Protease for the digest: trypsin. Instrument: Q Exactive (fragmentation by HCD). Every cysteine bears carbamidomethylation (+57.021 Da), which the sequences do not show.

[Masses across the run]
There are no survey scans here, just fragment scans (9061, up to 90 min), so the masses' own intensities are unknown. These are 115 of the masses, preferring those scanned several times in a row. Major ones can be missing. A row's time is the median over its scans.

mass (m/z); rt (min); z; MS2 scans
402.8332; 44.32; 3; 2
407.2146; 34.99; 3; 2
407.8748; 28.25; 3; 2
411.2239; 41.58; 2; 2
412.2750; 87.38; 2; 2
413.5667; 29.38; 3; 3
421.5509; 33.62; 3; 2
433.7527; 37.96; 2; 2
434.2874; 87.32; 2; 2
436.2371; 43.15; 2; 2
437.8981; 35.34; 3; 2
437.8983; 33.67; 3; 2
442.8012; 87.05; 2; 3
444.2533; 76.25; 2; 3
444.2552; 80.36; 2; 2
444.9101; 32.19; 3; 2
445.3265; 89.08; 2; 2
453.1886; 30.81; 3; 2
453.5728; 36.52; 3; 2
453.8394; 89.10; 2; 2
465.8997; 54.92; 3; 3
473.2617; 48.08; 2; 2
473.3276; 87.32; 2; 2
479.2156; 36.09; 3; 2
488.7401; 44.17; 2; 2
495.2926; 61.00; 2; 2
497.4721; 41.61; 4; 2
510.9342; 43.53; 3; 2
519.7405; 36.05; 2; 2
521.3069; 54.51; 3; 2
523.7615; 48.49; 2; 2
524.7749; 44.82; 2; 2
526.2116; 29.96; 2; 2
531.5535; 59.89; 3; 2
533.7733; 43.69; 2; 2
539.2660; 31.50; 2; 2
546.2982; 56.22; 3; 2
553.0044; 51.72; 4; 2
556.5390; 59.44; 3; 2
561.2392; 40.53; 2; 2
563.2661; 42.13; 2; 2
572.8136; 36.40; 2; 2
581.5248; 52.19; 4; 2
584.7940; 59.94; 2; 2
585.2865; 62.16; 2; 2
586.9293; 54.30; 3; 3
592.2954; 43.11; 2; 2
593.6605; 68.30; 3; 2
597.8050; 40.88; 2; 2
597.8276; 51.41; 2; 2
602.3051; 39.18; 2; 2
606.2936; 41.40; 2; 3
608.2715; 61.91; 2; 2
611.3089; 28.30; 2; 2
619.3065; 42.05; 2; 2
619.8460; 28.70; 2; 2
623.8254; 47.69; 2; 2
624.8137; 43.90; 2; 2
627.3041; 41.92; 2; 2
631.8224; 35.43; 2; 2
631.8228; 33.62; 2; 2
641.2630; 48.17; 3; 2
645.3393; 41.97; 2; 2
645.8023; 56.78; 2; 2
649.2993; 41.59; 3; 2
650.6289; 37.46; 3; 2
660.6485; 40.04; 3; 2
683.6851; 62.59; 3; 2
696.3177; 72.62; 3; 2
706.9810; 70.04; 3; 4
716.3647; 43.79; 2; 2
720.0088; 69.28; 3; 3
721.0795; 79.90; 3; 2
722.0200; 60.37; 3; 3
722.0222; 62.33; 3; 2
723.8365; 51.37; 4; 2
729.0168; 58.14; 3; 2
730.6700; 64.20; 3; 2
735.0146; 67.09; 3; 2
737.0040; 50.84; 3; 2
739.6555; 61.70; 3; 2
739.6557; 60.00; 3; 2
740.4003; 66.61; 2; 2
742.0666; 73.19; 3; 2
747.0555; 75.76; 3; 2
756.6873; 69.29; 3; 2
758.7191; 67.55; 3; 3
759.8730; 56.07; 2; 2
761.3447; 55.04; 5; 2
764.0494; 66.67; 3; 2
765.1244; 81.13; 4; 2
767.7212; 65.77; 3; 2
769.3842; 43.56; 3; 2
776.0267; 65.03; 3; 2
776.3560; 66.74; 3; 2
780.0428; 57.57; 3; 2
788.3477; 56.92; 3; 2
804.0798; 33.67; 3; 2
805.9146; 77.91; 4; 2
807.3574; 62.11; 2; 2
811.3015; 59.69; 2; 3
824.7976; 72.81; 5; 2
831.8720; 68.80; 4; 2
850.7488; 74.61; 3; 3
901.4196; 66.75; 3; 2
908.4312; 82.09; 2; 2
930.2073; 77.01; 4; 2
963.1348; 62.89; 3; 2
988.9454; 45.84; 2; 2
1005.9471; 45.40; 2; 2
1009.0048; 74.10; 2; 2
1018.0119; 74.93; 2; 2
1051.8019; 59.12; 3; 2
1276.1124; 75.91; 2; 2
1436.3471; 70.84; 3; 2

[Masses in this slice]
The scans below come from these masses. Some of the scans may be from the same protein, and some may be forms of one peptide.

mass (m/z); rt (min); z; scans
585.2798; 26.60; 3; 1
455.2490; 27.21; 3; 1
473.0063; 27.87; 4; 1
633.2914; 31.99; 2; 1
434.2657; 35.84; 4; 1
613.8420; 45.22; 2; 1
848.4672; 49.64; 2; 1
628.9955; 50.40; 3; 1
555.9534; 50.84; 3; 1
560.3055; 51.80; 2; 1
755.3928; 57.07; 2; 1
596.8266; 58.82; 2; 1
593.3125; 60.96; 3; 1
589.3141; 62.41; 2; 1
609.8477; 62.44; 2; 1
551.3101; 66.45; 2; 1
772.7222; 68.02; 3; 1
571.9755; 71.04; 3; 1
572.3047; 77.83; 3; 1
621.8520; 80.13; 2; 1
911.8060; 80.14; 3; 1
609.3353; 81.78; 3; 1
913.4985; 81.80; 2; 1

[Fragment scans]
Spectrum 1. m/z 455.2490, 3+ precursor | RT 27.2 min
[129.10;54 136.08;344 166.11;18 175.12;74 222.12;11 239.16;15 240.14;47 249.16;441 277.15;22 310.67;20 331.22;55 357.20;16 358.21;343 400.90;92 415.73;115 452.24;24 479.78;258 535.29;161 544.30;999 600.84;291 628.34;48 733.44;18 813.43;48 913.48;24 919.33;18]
Best hit: YIEKDAALERR (confident)
Annotated peaks: [(175.12, "y1"), (331.22, "y2"), (166.11, "y2++"), (358.21, "y6++"), (415.73, "y7++"), (479.78, "y8++"), (544.30, "y9++"), (600.84, "y10++"), (400.90, "y10+++"), (277.15, "b2"), (222.12, "y3-NH3++"), (813.43, "y7-NH3"), (535.29, "y9-H2O++"), (249.16, "a2"), (136.08, "imm(Y)")]

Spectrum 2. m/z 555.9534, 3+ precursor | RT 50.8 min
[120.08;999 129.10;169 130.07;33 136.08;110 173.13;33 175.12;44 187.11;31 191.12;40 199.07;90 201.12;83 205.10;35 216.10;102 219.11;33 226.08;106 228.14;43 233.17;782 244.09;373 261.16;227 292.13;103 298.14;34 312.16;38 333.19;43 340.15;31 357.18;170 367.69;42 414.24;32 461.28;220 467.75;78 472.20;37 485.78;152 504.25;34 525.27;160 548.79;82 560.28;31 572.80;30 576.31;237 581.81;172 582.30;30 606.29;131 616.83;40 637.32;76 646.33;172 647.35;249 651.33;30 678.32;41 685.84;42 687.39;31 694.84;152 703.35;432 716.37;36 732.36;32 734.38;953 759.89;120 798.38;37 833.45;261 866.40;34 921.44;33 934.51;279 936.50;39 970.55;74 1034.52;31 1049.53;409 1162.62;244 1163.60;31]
Best hit: FLNELDTVSADSARK (confident)
Annotated peaks: [(461.28, "y4"), (576.31, "y5"), (647.35, "y6"), (734.38, "y7"), (367.69, "y7++"), (833.45, "y8"), (934.51, "y9"), (467.75, "y9++"), (1049.53, "y10"), (525.27, "y10++"), (1162.62, "y11"), (581.81, "y11++"), (646.33, "y12++"), (703.35, "y13++"), (759.89, "y14++"), (261.16, "b2"), (504.25, "b4"), (732.36, "b6"), (129.10, "y1-H2O"), (716.37, "y7-H2O"), (572.80, "y11-H2O++"), (637.32, "y12-H2O++"), (694.84, "y13-NH3++"), (233.17, "a2"), (173.13, "internal TV-CO"), (187.11, "internal VS"), (201.12, "internal TV"), (216.10, "internal NE-CO"), (226.08, "internal NE-H2O"), (228.14, "internal LN"), (244.09, "internal NE"), (357.18, "internal LNE"), (472.20, "internal NELD"), (120.08, "imm(F)")]

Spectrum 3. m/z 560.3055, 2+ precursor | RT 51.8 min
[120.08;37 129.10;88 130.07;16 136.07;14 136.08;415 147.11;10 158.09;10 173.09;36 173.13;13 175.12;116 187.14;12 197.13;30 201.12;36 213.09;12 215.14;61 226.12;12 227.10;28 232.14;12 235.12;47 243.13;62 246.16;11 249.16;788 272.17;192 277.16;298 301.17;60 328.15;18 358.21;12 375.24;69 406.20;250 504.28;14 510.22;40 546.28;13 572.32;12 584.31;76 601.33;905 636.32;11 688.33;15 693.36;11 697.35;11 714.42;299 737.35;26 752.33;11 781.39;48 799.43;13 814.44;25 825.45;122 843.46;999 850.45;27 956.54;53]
Best hit: YIEIPETVR (confident)
Annotated peaks: [(175.12, "y1"), (375.24, "y3"), (504.28, "y4"), (601.33, "y5"), (301.17, "y5++"), (714.42, "y6"), (843.46, "y7"), (956.54, "y8"), (277.16, "b2"), (406.20, "b3"), (158.09, "y1-NH3"), (358.21, "y3-NH3"), (584.31, "y5-NH3"), (825.45, "y7-H2O"), (249.16, "a2"), (173.13, "internal TV-CO"), (201.12, "internal TV"), (215.14, "internal IE-CO"), (227.10, "internal PE"), (243.13, "internal IE"), (328.15, "internal PET"), (136.08, "imm(Y)")]

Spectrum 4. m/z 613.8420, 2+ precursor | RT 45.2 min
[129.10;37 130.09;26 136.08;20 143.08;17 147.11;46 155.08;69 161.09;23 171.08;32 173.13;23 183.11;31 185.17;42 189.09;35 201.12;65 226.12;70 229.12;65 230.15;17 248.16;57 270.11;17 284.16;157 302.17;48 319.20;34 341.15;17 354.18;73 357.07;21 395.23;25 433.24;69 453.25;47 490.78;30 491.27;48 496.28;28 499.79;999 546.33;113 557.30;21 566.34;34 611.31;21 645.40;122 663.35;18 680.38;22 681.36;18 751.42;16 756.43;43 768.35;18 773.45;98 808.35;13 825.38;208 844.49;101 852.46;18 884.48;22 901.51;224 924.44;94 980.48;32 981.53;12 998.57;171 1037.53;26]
Best hit: IDPGAQVLNATK (confident)
Annotated peaks: [(147.11, "y1"), (248.16, "y2"), (319.20, "y3"), (433.24, "y4"), (546.33, "y5"), (645.40, "y6"), (773.45, "y7"), (844.49, "y8"), (901.51, "y9"), (998.57, "y10"), (499.79, "y10++"), (557.30, "y11++"), (229.12, "b2"), (681.36, "b7"), (129.10, "y1-H2O"), (130.09, "y1-NH3"), (230.15, "y2-H2O"), (302.17, "y3-NH3"), (756.43, "y7-NH3"), (884.48, "y9-NH3"), (981.53, "y10-NH3"), (490.78, "y10-H2O++"), (491.27, "y10-NH3++"), (663.35, "b7-H2O"), (201.12, "a2"), (155.08, "internal PG"), (226.12, "internal PGA"), (270.11, "internal DPG"), (341.15, "internal DPGA"), (354.18, "internal PGAQ"), (453.25, "internal PGAQV")]

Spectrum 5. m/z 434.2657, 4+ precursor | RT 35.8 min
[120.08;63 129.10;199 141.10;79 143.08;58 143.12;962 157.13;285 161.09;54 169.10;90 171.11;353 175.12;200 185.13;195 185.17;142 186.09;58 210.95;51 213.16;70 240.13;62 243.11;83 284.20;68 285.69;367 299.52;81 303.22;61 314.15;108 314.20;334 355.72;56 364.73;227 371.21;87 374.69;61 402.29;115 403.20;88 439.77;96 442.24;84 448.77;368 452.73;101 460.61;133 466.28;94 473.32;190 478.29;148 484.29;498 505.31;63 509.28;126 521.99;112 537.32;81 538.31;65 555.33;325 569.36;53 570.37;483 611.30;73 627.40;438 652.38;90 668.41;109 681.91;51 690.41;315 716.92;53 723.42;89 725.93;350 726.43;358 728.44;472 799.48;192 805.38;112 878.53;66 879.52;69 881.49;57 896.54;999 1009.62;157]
Best hit: AVIAGGQKLPATGPAVKR (confident)
Annotated peaks: [(175.12, "y1"), (303.22, "y2"), (402.29, "y3"), (473.32, "y4"), (570.37, "y5"), (285.69, "y5++"), (627.40, "y6"), (314.20, "y6++"), (728.44, "y7"), (364.73, "y7++"), (799.48, "y8"), (896.54, "y9"), (448.77, "y9++"), (299.52, "y9+++"), (1009.62, "y10"), (505.31, "y10++"), (569.36, "y11++"), (690.41, "y14++"), (460.61, "y14+++"), (725.93, "y15++"), (484.29, "y15+++"), (521.99, "y16+++"), (171.11, "b2"), (284.20, "b3"), (355.72, "y7-H2O++"), (878.53, "y9-H2O"), (439.77, "y9-H2O++"), (716.92, "y15-H2O++"), (143.12, "a2"), (141.10, "internal PA-CO"), (157.13, "internal IA-CO"), (169.10, "internal PA"), (185.13, "internal IA"), (185.17, "internal VI-CO"), (186.09, "internal GQ"), (213.16, "internal VI"), (243.11, "internal GGQ"), (314.15, "internal AGGQ"), (371.21, "internal GGQK"), (726.43, "y15++ isotope")]

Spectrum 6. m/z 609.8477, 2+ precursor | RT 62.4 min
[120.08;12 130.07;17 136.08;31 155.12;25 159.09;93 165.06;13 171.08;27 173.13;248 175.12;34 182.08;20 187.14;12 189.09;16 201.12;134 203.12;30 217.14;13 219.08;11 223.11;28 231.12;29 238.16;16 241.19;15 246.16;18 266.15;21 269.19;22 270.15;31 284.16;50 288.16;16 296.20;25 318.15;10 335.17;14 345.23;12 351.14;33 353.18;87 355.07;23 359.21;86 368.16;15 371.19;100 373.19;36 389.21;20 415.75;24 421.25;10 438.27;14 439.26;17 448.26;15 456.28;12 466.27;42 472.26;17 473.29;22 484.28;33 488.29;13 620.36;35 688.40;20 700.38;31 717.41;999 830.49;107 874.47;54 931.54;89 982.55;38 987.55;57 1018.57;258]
Best hit: SLSTLPFQVAR (confident)
Annotated peaks: [(175.12, "y1"), (246.16, "y2"), (345.23, "y3"), (473.29, "y4"), (620.36, "y5"), (717.41, "y6"), (359.21, "y6++"), (830.49, "y7"), (415.75, "y7++"), (931.54, "y8"), (1018.57, "y9"), (201.12, "b2"), (288.16, "b3"), (389.21, "b4"), (874.47, "b8"), (700.38, "y6-NH3"), (270.15, "b3-H2O"), (371.19, "b4-H2O"), (484.28, "b5-H2O"), (173.13, "a2"), (171.08, "internal ST-H2O"), (189.09, "internal ST"), (373.19, "internal PFQ"), (472.26, "internal PFQV"), (120.08, "imm(F)")]

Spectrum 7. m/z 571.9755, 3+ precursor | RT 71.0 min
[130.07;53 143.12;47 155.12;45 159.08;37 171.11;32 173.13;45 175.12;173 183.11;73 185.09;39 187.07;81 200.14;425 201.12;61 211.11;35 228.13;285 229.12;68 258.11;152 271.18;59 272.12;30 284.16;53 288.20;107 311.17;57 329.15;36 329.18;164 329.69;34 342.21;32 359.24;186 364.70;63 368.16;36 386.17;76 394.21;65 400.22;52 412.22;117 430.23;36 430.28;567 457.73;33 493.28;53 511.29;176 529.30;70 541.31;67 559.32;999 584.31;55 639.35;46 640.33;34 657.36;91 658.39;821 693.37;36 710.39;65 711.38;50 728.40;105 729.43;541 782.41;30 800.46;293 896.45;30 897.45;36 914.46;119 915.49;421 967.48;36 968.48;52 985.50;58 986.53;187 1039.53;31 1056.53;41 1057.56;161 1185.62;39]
Best hit: NLTTVQAADAAVEAAIR (confident)
Annotated peaks: [(175.12, "y1"), (288.20, "y2"), (359.24, "y3"), (430.28, "y4"), (559.32, "y5"), (658.39, "y6"), (729.43, "y7"), (800.46, "y8"), (915.49, "y9"), (986.53, "y10"), (1057.56, "y11"), (1185.62, "y12"), (228.13, "b2"), (329.18, "b3"), (430.23, "b4"), (529.30, "b5"), (657.36, "b6"), (728.40, "b7"), (914.46, "b9"), (985.50, "b10"), (1056.53, "b11"), (271.18, "y2-NH3"), (342.21, "y3-NH3"), (541.31, "y5-H2O"), (584.31, "y12-H2O++"), (211.11, "b2-NH3"), (311.17, "b3-H2O"), (412.22, "b4-H2O"), (511.29, "b5-H2O"), (639.35, "b6-H2O"), (640.33, "b6-NH3"), (710.39, "b7-H2O"), (782.41, "b8-NH3"), (896.45, "b9-H2O"), (967.48, "b10-H2O"), (968.48, "b10-NH3"), (200.14, "a2"), (143.12, "internal AV-CO"), (159.08, "internal AD-CO"), (171.11, "internal AV"), (173.13, "internal TV-CO"), (183.11, "internal TV-H2O"), (187.07, "internal AD"), (201.12, "internal TV"), (229.12, "internal VE"), (258.11, "internal AAD"), (272.12, "internal EAA"), (329.15, "internal AADA"), (386.17, "internal QAAD")]

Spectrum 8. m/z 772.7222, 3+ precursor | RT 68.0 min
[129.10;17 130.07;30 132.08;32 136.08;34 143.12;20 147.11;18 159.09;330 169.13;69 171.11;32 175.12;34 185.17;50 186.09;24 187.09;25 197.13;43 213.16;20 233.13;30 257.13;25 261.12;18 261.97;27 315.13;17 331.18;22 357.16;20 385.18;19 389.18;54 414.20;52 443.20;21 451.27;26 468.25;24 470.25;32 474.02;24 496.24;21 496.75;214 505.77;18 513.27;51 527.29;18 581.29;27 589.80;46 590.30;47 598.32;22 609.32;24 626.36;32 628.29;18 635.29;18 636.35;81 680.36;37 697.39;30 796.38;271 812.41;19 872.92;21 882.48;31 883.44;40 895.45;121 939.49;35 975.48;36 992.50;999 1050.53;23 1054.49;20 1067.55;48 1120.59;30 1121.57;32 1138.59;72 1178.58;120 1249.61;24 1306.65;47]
Best hit: VAENVLAGQGAGAWPVCGQYLR (confident)
Annotated peaks: [(175.12, "y1"), (451.27, "y3"), (636.35, "y5"), (796.38, "y6"), (895.45, "y7"), (992.50, "y8"), (496.75, "y8++"), (1178.58, "y9"), (589.80, "y9++"), (1249.61, "y10"), (1306.65, "y11"), (171.11, "b2"), (414.20, "b4"), (513.27, "b5"), (697.39, "b7"), (882.48, "b9"), (939.49, "b10"), (1067.55, "b12"), (1138.59, "b13"), (975.48, "y8-NH3"), (496.24, "b5-NH3"), (609.32, "b6-NH3"), (680.36, "b7-NH3"), (1050.53, "b12-NH3"), (1121.57, "b13-NH3"), (143.12, "a2"), (169.13, "internal PV-CO"), (185.17, "internal VL-CO"), (186.09, "internal GQ"), (197.13, "internal PV"), (213.16, "internal VL"), (257.13, "internal AGQ"), (315.13, "internal AEN"), (357.16, "internal PVC"), (136.08, "imm(Y)"), (159.09, "imm(W)"), (590.30, "y9++ isotope")]

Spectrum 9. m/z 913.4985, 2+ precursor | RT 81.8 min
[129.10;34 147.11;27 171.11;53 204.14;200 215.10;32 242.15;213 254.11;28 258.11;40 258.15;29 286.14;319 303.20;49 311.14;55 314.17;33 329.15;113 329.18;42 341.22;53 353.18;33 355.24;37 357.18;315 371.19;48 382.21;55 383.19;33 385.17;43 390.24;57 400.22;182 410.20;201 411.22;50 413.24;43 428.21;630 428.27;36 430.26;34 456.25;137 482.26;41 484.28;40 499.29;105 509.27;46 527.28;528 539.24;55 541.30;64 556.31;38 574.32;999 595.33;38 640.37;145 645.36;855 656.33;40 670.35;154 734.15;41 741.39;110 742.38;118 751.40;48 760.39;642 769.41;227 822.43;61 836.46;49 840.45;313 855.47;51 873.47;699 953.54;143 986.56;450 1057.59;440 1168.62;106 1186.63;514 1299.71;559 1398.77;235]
Best hit: ADVAAVIEALIDAPSSVGK (confident)
Annotated peaks: [(147.11, "y1"), (204.14, "y2"), (303.20, "y3"), (390.24, "y4"), (574.32, "y6"), (645.36, "y7"), (760.39, "y8"), (873.47, "y9"), (986.56, "y10"), (1057.59, "y11"), (1186.63, "y12"), (1299.71, "y13"), (1398.77, "y14"), (286.14, "b3"), (357.18, "b4"), (428.21, "b5"), (527.28, "b6"), (640.37, "b7"), (769.41, "b8"), (840.45, "b9"), (953.54, "b10"), (129.10, "y1-H2O"), (556.31, "y6-H2O"), (742.38, "y8-H2O"), (855.47, "y9-H2O"), (1168.62, "y12-H2O"), (410.20, "b5-H2O"), (509.27, "b6-H2O"), (751.40, "b8-H2O"), (822.43, "b9-H2O"), (258.15, "a3"), (329.18, "a4"), (400.22, "a5"), (499.29, "a6"), (171.11, "internal VA"), (215.10, "internal DV"), (242.15, "internal VAA"), (314.17, "internal IEA"), (341.22, "internal VAAV"), (355.24, "internal AAVI"), (371.19, "internal PSSV"), (413.24, "internal AVIE")]

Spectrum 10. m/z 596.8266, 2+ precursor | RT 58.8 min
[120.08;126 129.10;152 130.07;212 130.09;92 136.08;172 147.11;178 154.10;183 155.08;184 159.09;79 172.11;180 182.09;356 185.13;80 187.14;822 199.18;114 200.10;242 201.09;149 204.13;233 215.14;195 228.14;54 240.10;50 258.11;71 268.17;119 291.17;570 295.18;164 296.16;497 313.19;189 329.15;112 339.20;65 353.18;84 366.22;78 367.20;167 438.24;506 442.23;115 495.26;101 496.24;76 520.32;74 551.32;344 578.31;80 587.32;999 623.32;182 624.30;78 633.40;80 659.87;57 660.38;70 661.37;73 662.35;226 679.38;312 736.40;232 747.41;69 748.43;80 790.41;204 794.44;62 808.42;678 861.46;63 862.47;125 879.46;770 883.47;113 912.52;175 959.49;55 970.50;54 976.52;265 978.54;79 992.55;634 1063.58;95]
Best hit: QALAEQLFSGK as its M+1 isotope (confident)
Annotated peaks: [(147.11, "y1"), (204.13, "y2"), (291.17, "y3"), (438.24, "y4"), (551.32, "y5"), (679.38, "y6"), (808.42, "y7"), (879.46, "y8"), (992.55, "y9"), (1063.58, "y10"), (200.10, "b2"), (313.19, "b3"), (129.10, "y1-H2O"), (130.09, "y1-NH3"), (661.37, "y6-H2O"), (662.35, "y6-NH3"), (790.41, "y7-H2O"), (861.46, "y8-H2O"), (182.09, "b2-H2O"), (295.18, "b3-H2O"), (296.16, "b3-NH3"), (366.22, "b4-H2O"), (367.20, "b4-NH3"), (495.26, "b5-H2O"), (496.24, "b5-NH3"), (623.32, "b6-H2O"), (624.30, "b6-NH3"), (736.40, "b7-H2O"), (883.47, "b8-H2O"), (970.50, "b9-H2O"), (172.11, "a2"), (587.32, "precursor-H2O++"), (185.13, "internal AL"), (201.09, "internal AE"), (240.10, "internal EQ-H2O"), (258.11, "internal EQ"), (329.15, "internal AEQ"), (442.23, "internal LAEQ"), (120.08, "imm(F)"), (862.47, "y8-H2O isotope")]

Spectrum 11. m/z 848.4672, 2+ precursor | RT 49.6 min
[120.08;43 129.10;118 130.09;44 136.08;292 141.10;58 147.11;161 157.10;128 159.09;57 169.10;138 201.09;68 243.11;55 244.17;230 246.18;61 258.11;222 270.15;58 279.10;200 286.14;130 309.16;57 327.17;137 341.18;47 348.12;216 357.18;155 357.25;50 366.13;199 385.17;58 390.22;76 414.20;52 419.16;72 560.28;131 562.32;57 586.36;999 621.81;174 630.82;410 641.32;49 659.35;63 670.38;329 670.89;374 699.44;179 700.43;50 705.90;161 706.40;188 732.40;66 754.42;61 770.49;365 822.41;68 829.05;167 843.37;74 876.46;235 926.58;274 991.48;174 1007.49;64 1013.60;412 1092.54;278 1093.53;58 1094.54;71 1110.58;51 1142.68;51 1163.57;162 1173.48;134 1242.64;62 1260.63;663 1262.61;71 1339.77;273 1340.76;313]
Best hit: VGEAPTQSGVALPGSVVK (confident)
Annotated peaks: [(147.11, "y1"), (246.18, "y2"), (586.36, "y6"), (699.44, "y7"), (770.49, "y8"), (1013.60, "y11"), (1339.77, "y14"), (670.38, "y14++"), (705.90, "y15++"), (157.10, "b2"), (286.14, "b3"), (357.18, "b4"), (1110.58, "b12"), (130.09, "y1-NH3"), (562.32, "y12-H2O++"), (129.10, "a2"), (258.11, "internal GEA"), (270.15, "internal APT"), (309.16, "internal PTQ-H2O"), (327.17, "internal PTQ"), (341.18, "internal PGSV"), (670.89, "y14++ isotope"), (706.40, "y15++ isotope")]

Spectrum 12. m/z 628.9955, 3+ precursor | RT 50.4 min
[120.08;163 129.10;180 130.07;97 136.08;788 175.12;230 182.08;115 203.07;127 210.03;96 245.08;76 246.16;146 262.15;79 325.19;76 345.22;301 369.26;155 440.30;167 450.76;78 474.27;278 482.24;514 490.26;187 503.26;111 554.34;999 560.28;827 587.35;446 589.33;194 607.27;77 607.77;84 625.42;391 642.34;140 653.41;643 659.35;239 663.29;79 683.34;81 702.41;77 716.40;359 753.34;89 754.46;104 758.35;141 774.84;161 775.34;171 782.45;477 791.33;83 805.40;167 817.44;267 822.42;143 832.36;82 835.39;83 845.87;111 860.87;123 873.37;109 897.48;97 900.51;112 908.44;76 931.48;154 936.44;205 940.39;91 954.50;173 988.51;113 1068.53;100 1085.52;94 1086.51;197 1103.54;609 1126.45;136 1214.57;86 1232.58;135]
Best hit: RLVANVEN(+0.98)GNTELEGLR (confident)
Annotated peaks: [(175.12, "y1"), (345.22, "y3"), (474.27, "y4"), (587.35, "y5"), (716.40, "y6"), (817.44, "y7"), (931.48, "y8"), (988.51, "y9"), (1103.54, "y10"), (1232.58, "y11"), (369.26, "b3"), (440.30, "b4"), (554.34, "b5"), (653.41, "b6"), (782.45, "b7"), (897.48, "b8"), (954.50, "b9"), (1085.52, "y10-H2O"), (1086.51, "y10-NH3"), (1214.57, "y11-H2O"), (625.42, "a6"), (754.46, "a7"), (245.08, "internal EN(+0.98)")]

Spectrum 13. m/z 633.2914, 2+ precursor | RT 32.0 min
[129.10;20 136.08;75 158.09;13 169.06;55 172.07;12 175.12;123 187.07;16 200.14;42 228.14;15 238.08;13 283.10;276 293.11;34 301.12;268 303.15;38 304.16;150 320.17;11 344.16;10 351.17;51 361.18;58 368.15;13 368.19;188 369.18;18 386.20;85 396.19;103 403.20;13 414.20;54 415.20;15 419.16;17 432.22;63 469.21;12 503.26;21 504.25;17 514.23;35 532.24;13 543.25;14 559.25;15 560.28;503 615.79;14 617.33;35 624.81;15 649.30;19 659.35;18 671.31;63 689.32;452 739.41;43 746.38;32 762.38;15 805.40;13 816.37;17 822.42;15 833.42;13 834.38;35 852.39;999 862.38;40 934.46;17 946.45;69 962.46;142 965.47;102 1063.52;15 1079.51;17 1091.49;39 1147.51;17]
Best hit: EGNIYEGAAGER (confident)
Annotated peaks: [(175.12, "y1"), (304.16, "y2"), (361.18, "y3"), (432.22, "y4"), (503.26, "y5"), (560.28, "y6"), (689.32, "y7"), (852.39, "y8"), (965.47, "y9"), (1079.51, "y10"), (187.07, "b2"), (301.12, "b3"), (414.20, "b4"), (158.09, "y1-NH3"), (344.16, "y3-NH3"), (415.20, "y4-NH3"), (543.25, "y6-NH3"), (671.31, "y7-H2O"), (834.38, "y8-H2O"), (169.06, "b2-H2O"), (283.10, "b3-H2O"), (396.19, "b4-H2O"), (559.25, "b5-H2O"), (386.20, "a4"), (172.07, "internal GN"), (200.14, "internal NI-CO"), (228.14, "internal NI"), (293.11, "internal YE"), (136.08, "imm(Y)")]

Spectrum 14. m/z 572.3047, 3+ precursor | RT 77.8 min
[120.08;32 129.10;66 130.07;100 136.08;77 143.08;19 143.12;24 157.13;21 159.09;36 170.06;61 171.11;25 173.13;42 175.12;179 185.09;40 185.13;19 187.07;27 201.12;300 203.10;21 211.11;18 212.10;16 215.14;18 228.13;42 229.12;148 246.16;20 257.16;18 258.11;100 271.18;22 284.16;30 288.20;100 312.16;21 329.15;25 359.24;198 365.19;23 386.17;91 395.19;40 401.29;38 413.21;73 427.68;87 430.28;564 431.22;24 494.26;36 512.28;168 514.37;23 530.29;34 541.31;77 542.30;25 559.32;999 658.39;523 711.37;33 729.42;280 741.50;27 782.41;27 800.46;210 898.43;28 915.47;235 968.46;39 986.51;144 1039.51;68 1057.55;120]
Relative to scan 7, this peptide measures about 0.99 Da heavier. Recurring here: scan 7's y4, y5, y6, y7, y8, y9, y10 and y11. Shifted by that mass: that scan's b2 to 229.12, b4 to 431.22, b5 to 530.29.
Best hit: N(+0.98)LTTVQAADAAVEAAIR (confident)
Annotated peaks: [(175.12, "y1"), (288.20, "y2"), (359.24, "y3"), (430.28, "y4"), (559.32, "y5"), (658.39, "y6"), (729.42, "y7"), (800.46, "y8"), (915.47, "y9"), (986.51, "y10"), (1057.55, "y11"), (229.12, "b2"), (431.22, "b4"), (530.29, "b5"), (271.18, "y2-NH3"), (541.31, "y5-H2O"), (542.30, "y5-NH3"), (211.11, "b2-H2O"), (312.16, "b3-H2O"), (413.21, "b4-H2O"), (512.28, "b5-H2O"), (711.37, "b7-H2O"), (782.41, "b8-H2O"), (898.43, "b9-NH3"), (968.46, "b10-H2O"), (1039.51, "b11-H2O"), (201.12, "a2"), (143.08, "internal AA"), (143.12, "internal AV-CO"), (157.13, "internal AI-CO"), (171.11, "internal AV"), (185.09, "internal TT-H2O"), (185.13, "internal AI"), (187.07, "internal AD"), (203.10, "internal TT"), (215.14, "internal LT"), (228.13, "internal VQ"), (258.11, "internal AAD"), (329.15, "internal AADA"), (386.17, "internal QAAD")]

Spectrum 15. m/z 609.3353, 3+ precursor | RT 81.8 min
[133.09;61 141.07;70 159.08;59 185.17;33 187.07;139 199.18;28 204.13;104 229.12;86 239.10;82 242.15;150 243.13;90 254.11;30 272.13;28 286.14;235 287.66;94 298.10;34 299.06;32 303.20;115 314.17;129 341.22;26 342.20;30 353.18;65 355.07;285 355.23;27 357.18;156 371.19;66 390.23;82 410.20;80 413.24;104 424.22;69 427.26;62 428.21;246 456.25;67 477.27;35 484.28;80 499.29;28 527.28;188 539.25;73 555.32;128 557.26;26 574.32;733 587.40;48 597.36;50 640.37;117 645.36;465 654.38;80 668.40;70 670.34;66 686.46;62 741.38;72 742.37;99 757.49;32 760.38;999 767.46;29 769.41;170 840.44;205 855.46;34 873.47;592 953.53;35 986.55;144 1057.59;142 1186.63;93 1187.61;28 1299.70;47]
Same neutral mass as scan 9, in a different charge state and at about the same time. Recurring here: scan 9's y4, y6, y7, y8, y9, y10, y11 and y12.
Best hit: ADVAAVIEALIDAPSSVGK (confident)
Annotated peaks: [(204.13, "y2"), (303.20, "y3"), (390.23, "y4"), (477.27, "y5"), (574.32, "y6"), (287.66, "y6++"), (645.36, "y7"), (760.38, "y8"), (873.47, "y9"), (986.55, "y10"), (1057.59, "y11"), (1186.63, "y12"), (187.07, "b2"), (286.14, "b3"), (357.18, "b4"), (428.21, "b5"), (527.28, "b6"), (640.37, "b7"), (769.41, "b8"), (840.44, "b9"), (953.53, "b10"), (314.17, "y7-H2O++"), (742.37, "y8-H2O"), (855.46, "y9-H2O"), (410.20, "b5-H2O"), (159.08, "a2"), (499.29, "a6"), (229.12, "internal ID"), (242.15, "internal VAA"), (243.13, "internal IE"), (254.11, "internal PSS-H2O"), (272.13, "internal PSS"), (341.22, "internal VAAV"), (342.20, "internal VIE"), (355.23, "internal AAVI"), (371.19, "internal PSSV"), (413.24, "internal AVIE"), (427.26, "internal IEAL")]

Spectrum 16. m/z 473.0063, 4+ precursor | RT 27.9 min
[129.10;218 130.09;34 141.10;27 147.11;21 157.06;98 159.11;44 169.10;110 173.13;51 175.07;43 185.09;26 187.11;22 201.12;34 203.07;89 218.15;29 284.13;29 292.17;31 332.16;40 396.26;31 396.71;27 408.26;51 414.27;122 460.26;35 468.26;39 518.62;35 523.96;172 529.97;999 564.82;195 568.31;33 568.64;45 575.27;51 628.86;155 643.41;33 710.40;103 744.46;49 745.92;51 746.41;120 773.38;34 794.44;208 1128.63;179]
Best hit: VSDPAYKPSEATTKPVAK (confident)
Annotated peaks: [(147.11, "y1"), (218.15, "y2"), (159.11, "y3++"), (414.27, "y4"), (643.41, "y6"), (744.46, "y7"), (408.26, "y8++"), (1128.63, "y11"), (564.82, "y11++"), (628.86, "y12++"), (710.40, "y13++"), (745.92, "y14++"), (794.44, "y15++"), (529.97, "y15+++"), (568.31, "y16+++"), (187.11, "b2"), (129.10, "y1-H2O"), (130.09, "y1-NH3"), (201.12, "y2-NH3"), (396.26, "y4-H2O"), (169.10, "b2-H2O"), (284.13, "b3-H2O"), (175.07, "internal SD-CO"), (185.09, "internal PS"), (203.07, "internal SD"), (292.17, "internal YK"), (332.16, "internal PAY"), (460.26, "internal PAYK"), (568.64, "y16+++ isotope")]

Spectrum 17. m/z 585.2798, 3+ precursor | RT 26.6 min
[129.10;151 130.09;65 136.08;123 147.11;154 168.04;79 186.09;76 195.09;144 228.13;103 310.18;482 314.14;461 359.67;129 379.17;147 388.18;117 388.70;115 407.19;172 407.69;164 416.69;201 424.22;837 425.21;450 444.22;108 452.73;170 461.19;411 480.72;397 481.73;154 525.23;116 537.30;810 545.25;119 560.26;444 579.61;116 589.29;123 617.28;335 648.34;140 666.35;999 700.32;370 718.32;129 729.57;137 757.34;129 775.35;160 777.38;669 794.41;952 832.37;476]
Best hit: GHHEVGTGGQQEINYK (confident)
Annotated peaks: [(147.11, "y1"), (310.18, "y2"), (424.22, "y3"), (537.30, "y4"), (666.35, "y5"), (794.41, "y6"), (195.09, "b2"), (461.19, "b4"), (560.26, "b5"), (617.28, "b6"), (718.32, "b7"), (359.67, "b7++"), (775.35, "b8"), (388.18, "b8++"), (832.37, "b9"), (416.69, "b9++"), (480.72, "b10++"), (129.10, "y1-H2O"), (130.09, "y1-NH3"), (407.19, "y3-NH3"), (648.34, "y5-H2O"), (777.38, "y6-NH3"), (388.70, "y6-H2O++"), (452.73, "y7-H2O++"), (481.73, "y8-NH3++"), (314.14, "b3-H2O"), (700.32, "b7-H2O"), (757.34, "b8-H2O"), (379.17, "b8-H2O++"), (407.69, "b9-H2O++"), (579.61, "precursor-NH3+++"), (186.09, "internal GQ"), (228.13, "internal IN"), (136.08, "imm(Y)")]

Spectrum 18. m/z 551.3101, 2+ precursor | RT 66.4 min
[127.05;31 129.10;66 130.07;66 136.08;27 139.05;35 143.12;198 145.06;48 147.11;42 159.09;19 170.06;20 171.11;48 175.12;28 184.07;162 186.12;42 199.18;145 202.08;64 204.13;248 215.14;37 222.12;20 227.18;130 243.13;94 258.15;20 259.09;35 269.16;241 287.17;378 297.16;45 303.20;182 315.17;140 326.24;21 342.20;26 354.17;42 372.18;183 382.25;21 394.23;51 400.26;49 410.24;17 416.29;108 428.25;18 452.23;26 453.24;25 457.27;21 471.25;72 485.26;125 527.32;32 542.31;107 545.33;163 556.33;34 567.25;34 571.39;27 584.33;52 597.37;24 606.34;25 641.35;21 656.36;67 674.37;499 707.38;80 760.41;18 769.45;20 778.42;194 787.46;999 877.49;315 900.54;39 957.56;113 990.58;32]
Best hit: GSGIIEELVGK (confident)
Annotated peaks: [(147.11, "y1"), (204.13, "y2"), (303.20, "y3"), (416.29, "y4"), (545.33, "y5"), (674.37, "y6"), (787.46, "y7"), (394.23, "y7++"), (900.54, "y8"), (957.56, "y9"), (145.06, "b2"), (202.08, "b3"), (315.17, "b4"), (428.25, "b5"), (129.10, "y1-H2O"), (186.12, "y2-H2O"), (527.32, "y5-H2O"), (656.36, "y6-H2O"), (769.45, "y7-H2O"), (127.05, "b2-H2O"), (184.07, "b3-H2O"), (297.16, "b4-H2O"), (410.24, "b5-H2O"), (287.17, "a4"), (400.26, "a5"), (542.31, "precursor-H2O++"), (143.12, "internal GI-CO"), (171.11, "internal GI"), (199.18, "internal II-CO"), (215.14, "internal IE-CO"), (227.18, "internal II"), (243.13, "internal IE"), (258.15, "internal SGI"), (259.09, "internal EE"), (342.20, "internal ELV"), (354.17, "internal IEE-H2O"), (372.18, "internal IEE"), (471.25, "internal EELV"), (485.26, "internal IIEE")]

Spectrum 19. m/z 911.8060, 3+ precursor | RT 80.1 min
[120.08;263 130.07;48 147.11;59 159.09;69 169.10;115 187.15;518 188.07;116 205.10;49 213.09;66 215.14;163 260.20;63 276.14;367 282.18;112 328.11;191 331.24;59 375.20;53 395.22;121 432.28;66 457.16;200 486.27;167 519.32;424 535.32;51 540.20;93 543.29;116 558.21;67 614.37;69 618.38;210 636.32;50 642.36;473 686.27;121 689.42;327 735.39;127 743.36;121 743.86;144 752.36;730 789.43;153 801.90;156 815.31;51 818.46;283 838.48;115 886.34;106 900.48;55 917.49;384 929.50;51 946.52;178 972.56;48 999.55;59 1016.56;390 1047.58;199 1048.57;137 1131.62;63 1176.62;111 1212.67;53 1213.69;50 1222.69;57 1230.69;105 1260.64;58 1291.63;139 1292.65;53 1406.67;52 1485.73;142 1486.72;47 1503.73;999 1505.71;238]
Best hit: TIPALGFGVFQVPDDETQEAVSTALK (confident)
Annotated peaks: [(147.11, "y1"), (260.20, "y2"), (331.24, "y3"), (432.28, "y4"), (519.32, "y5"), (618.38, "y6"), (689.42, "y7"), (818.46, "y8"), (946.52, "y9"), (1047.58, "y10"), (1176.62, "y11"), (1291.63, "y12"), (1406.67, "y13"), (1503.73, "y14"), (752.36, "y14++"), (801.90, "y15++"), (215.14, "b2"), (1131.62, "b11"), (1230.69, "b12"), (929.50, "y9-NH3"), (743.36, "y14-H2O++"), (743.86, "y14-NH3++"), (535.32, "b6-H2O"), (838.48, "b9-H2O"), (1212.67, "b12-H2O"), (187.15, "a2"), (169.10, "internal PA"), (205.10, "internal GF"), (213.09, "internal PD"), (276.14, "internal FQ"), (282.18, "internal IPA"), (328.11, "internal PDD"), (375.20, "internal VFQ"), (457.16, "internal PDDE"), (486.27, "internal PALGF"), (543.29, "internal PALGFG"), (558.21, "internal PDDET"), (686.27, "internal PDDETQ"), (120.08, "imm(F)")]

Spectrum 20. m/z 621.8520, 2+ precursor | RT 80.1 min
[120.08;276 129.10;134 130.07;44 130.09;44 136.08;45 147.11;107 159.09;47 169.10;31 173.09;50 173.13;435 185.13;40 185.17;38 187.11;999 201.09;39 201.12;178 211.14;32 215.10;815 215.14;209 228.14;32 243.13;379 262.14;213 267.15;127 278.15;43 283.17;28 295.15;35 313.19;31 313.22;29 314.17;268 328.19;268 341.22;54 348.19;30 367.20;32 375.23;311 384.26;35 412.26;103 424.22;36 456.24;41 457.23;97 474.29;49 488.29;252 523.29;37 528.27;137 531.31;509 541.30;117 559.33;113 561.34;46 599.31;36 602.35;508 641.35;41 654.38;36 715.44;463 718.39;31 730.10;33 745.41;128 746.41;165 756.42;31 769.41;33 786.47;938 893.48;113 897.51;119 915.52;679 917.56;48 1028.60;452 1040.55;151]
Best hit: DVLEALAGVIDK (confident)
Annotated peaks: [(147.11, "y1"), (262.14, "y2"), (375.23, "y3"), (474.29, "y4"), (531.31, "y5"), (602.35, "y6"), (715.44, "y7"), (786.47, "y8"), (915.52, "y9"), (1028.60, "y10"), (215.10, "b2"), (328.19, "b3"), (457.23, "b4"), (528.27, "b5"), (641.35, "b6"), (769.41, "b8"), (129.10, "y1-H2O"), (130.09, "y1-NH3"), (897.51, "y9-H2O"), (187.11, "a2"), (173.09, "internal EA-CO"), (185.13, "internal AL"), (201.09, "internal EA"), (215.14, "internal LE-CO"), (228.14, "internal AGV"), (243.13, "internal LE"), (313.19, "internal ALAG"), (314.17, "internal LEA"), (341.22, "internal LAGV")]

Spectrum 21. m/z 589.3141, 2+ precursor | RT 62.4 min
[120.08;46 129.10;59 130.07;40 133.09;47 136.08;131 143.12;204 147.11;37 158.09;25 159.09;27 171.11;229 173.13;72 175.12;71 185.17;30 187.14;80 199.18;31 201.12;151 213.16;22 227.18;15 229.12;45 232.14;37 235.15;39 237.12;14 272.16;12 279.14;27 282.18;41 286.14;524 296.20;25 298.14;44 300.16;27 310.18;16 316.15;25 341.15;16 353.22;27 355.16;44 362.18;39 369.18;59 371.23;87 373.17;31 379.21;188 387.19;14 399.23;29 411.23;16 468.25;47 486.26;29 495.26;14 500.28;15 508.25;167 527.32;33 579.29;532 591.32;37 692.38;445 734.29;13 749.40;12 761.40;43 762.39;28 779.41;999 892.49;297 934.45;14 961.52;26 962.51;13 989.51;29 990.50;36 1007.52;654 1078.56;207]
Best hit: VADLSLAEFGR (confident)
Annotated peaks: [(175.12, "y1"), (232.14, "y2"), (379.21, "y3"), (508.25, "y4"), (579.29, "y5"), (692.38, "y6"), (779.41, "y7"), (892.49, "y8"), (1007.52, "y9"), (1078.56, "y10"), (171.11, "b2"), (286.14, "b3"), (399.23, "b4"), (486.26, "b5"), (158.09, "y1-NH3"), (362.18, "y3-NH3"), (761.40, "y7-H2O"), (989.51, "y9-H2O"), (495.26, "y9-H2O++"), (468.25, "b5-H2O"), (143.12, "a2"), (371.23, "a4"), (173.13, "internal LS-CO"), (201.12, "internal LS"), (229.12, "internal DL"), (272.16, "internal SLA"), (298.14, "internal DLS-H2O"), (300.16, "internal ADL"), (316.15, "internal DLS"), (387.19, "internal ADLS"), (120.08, "imm(F)"), (990.50, "y9-H2O isotope")]

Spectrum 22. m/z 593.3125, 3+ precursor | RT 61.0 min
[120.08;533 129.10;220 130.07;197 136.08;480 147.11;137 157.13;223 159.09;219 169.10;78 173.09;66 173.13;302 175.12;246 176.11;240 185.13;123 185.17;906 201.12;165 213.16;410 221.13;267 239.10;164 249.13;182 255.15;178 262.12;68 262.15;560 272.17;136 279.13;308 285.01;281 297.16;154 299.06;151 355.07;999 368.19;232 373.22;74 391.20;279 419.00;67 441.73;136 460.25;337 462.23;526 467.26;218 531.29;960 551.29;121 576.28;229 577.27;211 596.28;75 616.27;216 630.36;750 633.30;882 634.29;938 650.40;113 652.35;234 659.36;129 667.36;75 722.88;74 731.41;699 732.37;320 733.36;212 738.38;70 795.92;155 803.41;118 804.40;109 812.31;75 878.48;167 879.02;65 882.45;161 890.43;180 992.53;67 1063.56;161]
Best hit: FTPAGAAVANFTVASTPR (confident)
Annotated peaks: [(175.12, "y1"), (272.17, "y2"), (373.22, "y3"), (460.25, "y4"), (531.29, "y5"), (630.36, "y6"), (731.41, "y7"), (878.48, "y8"), (992.53, "y9"), (1063.56, "y10"), (249.13, "b2"), (255.15, "y2-NH3"), (882.45, "b10-H2O"), (221.13, "a2"), (297.16, "internal PAGA"), (368.19, "internal PAGAA"), (467.26, "internal PAGAAV"), (120.08, "imm(F)")]

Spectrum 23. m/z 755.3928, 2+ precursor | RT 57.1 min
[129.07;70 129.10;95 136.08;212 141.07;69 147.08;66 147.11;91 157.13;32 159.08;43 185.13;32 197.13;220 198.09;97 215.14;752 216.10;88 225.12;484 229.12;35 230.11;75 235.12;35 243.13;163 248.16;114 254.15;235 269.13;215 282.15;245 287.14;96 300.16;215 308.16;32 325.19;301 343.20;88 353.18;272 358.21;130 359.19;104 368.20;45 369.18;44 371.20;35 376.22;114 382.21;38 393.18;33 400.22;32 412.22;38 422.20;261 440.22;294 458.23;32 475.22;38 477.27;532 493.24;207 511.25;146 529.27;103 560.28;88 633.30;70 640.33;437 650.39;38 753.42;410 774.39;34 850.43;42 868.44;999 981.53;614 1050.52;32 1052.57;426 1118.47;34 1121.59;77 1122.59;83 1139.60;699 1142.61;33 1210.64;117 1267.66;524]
Best hit: ELGASAIDLYTQTK (confident)
Annotated peaks: [(147.11, "y1"), (248.16, "y2"), (376.22, "y3"), (477.27, "y4"), (640.33, "y5"), (753.42, "y6"), (868.44, "y7"), (981.53, "y8"), (1052.57, "y9"), (1139.60, "y10"), (1210.64, "y11"), (1267.66, "y12"), (243.13, "b2"), (300.16, "b3"), (371.20, "b4"), (458.23, "b5"), (529.27, "b6"), (129.10, "y1-H2O"), (358.21, "y3-H2O"), (359.19, "y3-NH3"), (850.43, "y7-H2O"), (1121.59, "y10-H2O"), (225.12, "b2-H2O"), (282.15, "b3-H2O"), (353.18, "b4-H2O"), (440.22, "b5-H2O"), (511.25, "b6-H2O"), (215.14, "a2"), (343.20, "a4"), (129.07, "internal GA"), (141.07, "internal AS-H2O"), (157.13, "internal AI-CO"), (159.08, "internal AS"), (185.13, "internal AI"), (198.09, "internal GAS-H2O"), (216.10, "internal GAS"), (229.12, "internal ID"), (230.11, "internal TQ"), (287.14, "internal GASA"), (393.18, "internal YTQ"), (136.08, "imm(Y)"), (1122.59, "y10-H2O isotope")]

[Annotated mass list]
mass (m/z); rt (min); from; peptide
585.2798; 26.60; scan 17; GHHEVGTGGQQEINYK
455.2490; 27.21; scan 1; YIEKDAALERR
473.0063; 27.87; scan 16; VSDPAYKPSEATTKPVAK
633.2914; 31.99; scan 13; EGNIYEGAAGER
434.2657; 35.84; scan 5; AVIAGGQKLPATGPAVKR
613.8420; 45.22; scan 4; IDPGAQVLNATK
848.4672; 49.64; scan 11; VGEAPTQSGVALPGSVVK
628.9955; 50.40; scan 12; RLVANVEN(+0.98)GNTELEGLR
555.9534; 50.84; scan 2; FLNELDTVSADSARK
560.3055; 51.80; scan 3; YIEIPETVR
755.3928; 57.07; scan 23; ELGASAIDLYTQTK
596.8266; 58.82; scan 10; QALAEQLFSGK as its M+1 isotope
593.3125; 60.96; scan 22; FTPAGAAVANFTVASTPR
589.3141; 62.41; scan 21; VADLSLAEFGR
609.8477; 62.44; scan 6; SLSTLPFQVAR
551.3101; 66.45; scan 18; GSGIIEELVGK
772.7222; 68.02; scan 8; VAENVLAGQGAGAWPVCGQYLR
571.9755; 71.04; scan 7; NLTTVQAADAAVEAAIR
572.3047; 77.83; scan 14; N(+0.98)LTTVQAADAAVEAAIR
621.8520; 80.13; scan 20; DVLEALAGVIDK
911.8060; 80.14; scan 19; TIPALGFGVFQVPDDETQEAVSTALK
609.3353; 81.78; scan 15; ADVAAVIEALIDAPSSVGK
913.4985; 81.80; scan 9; ADVAAVIEALIDAPSSVGK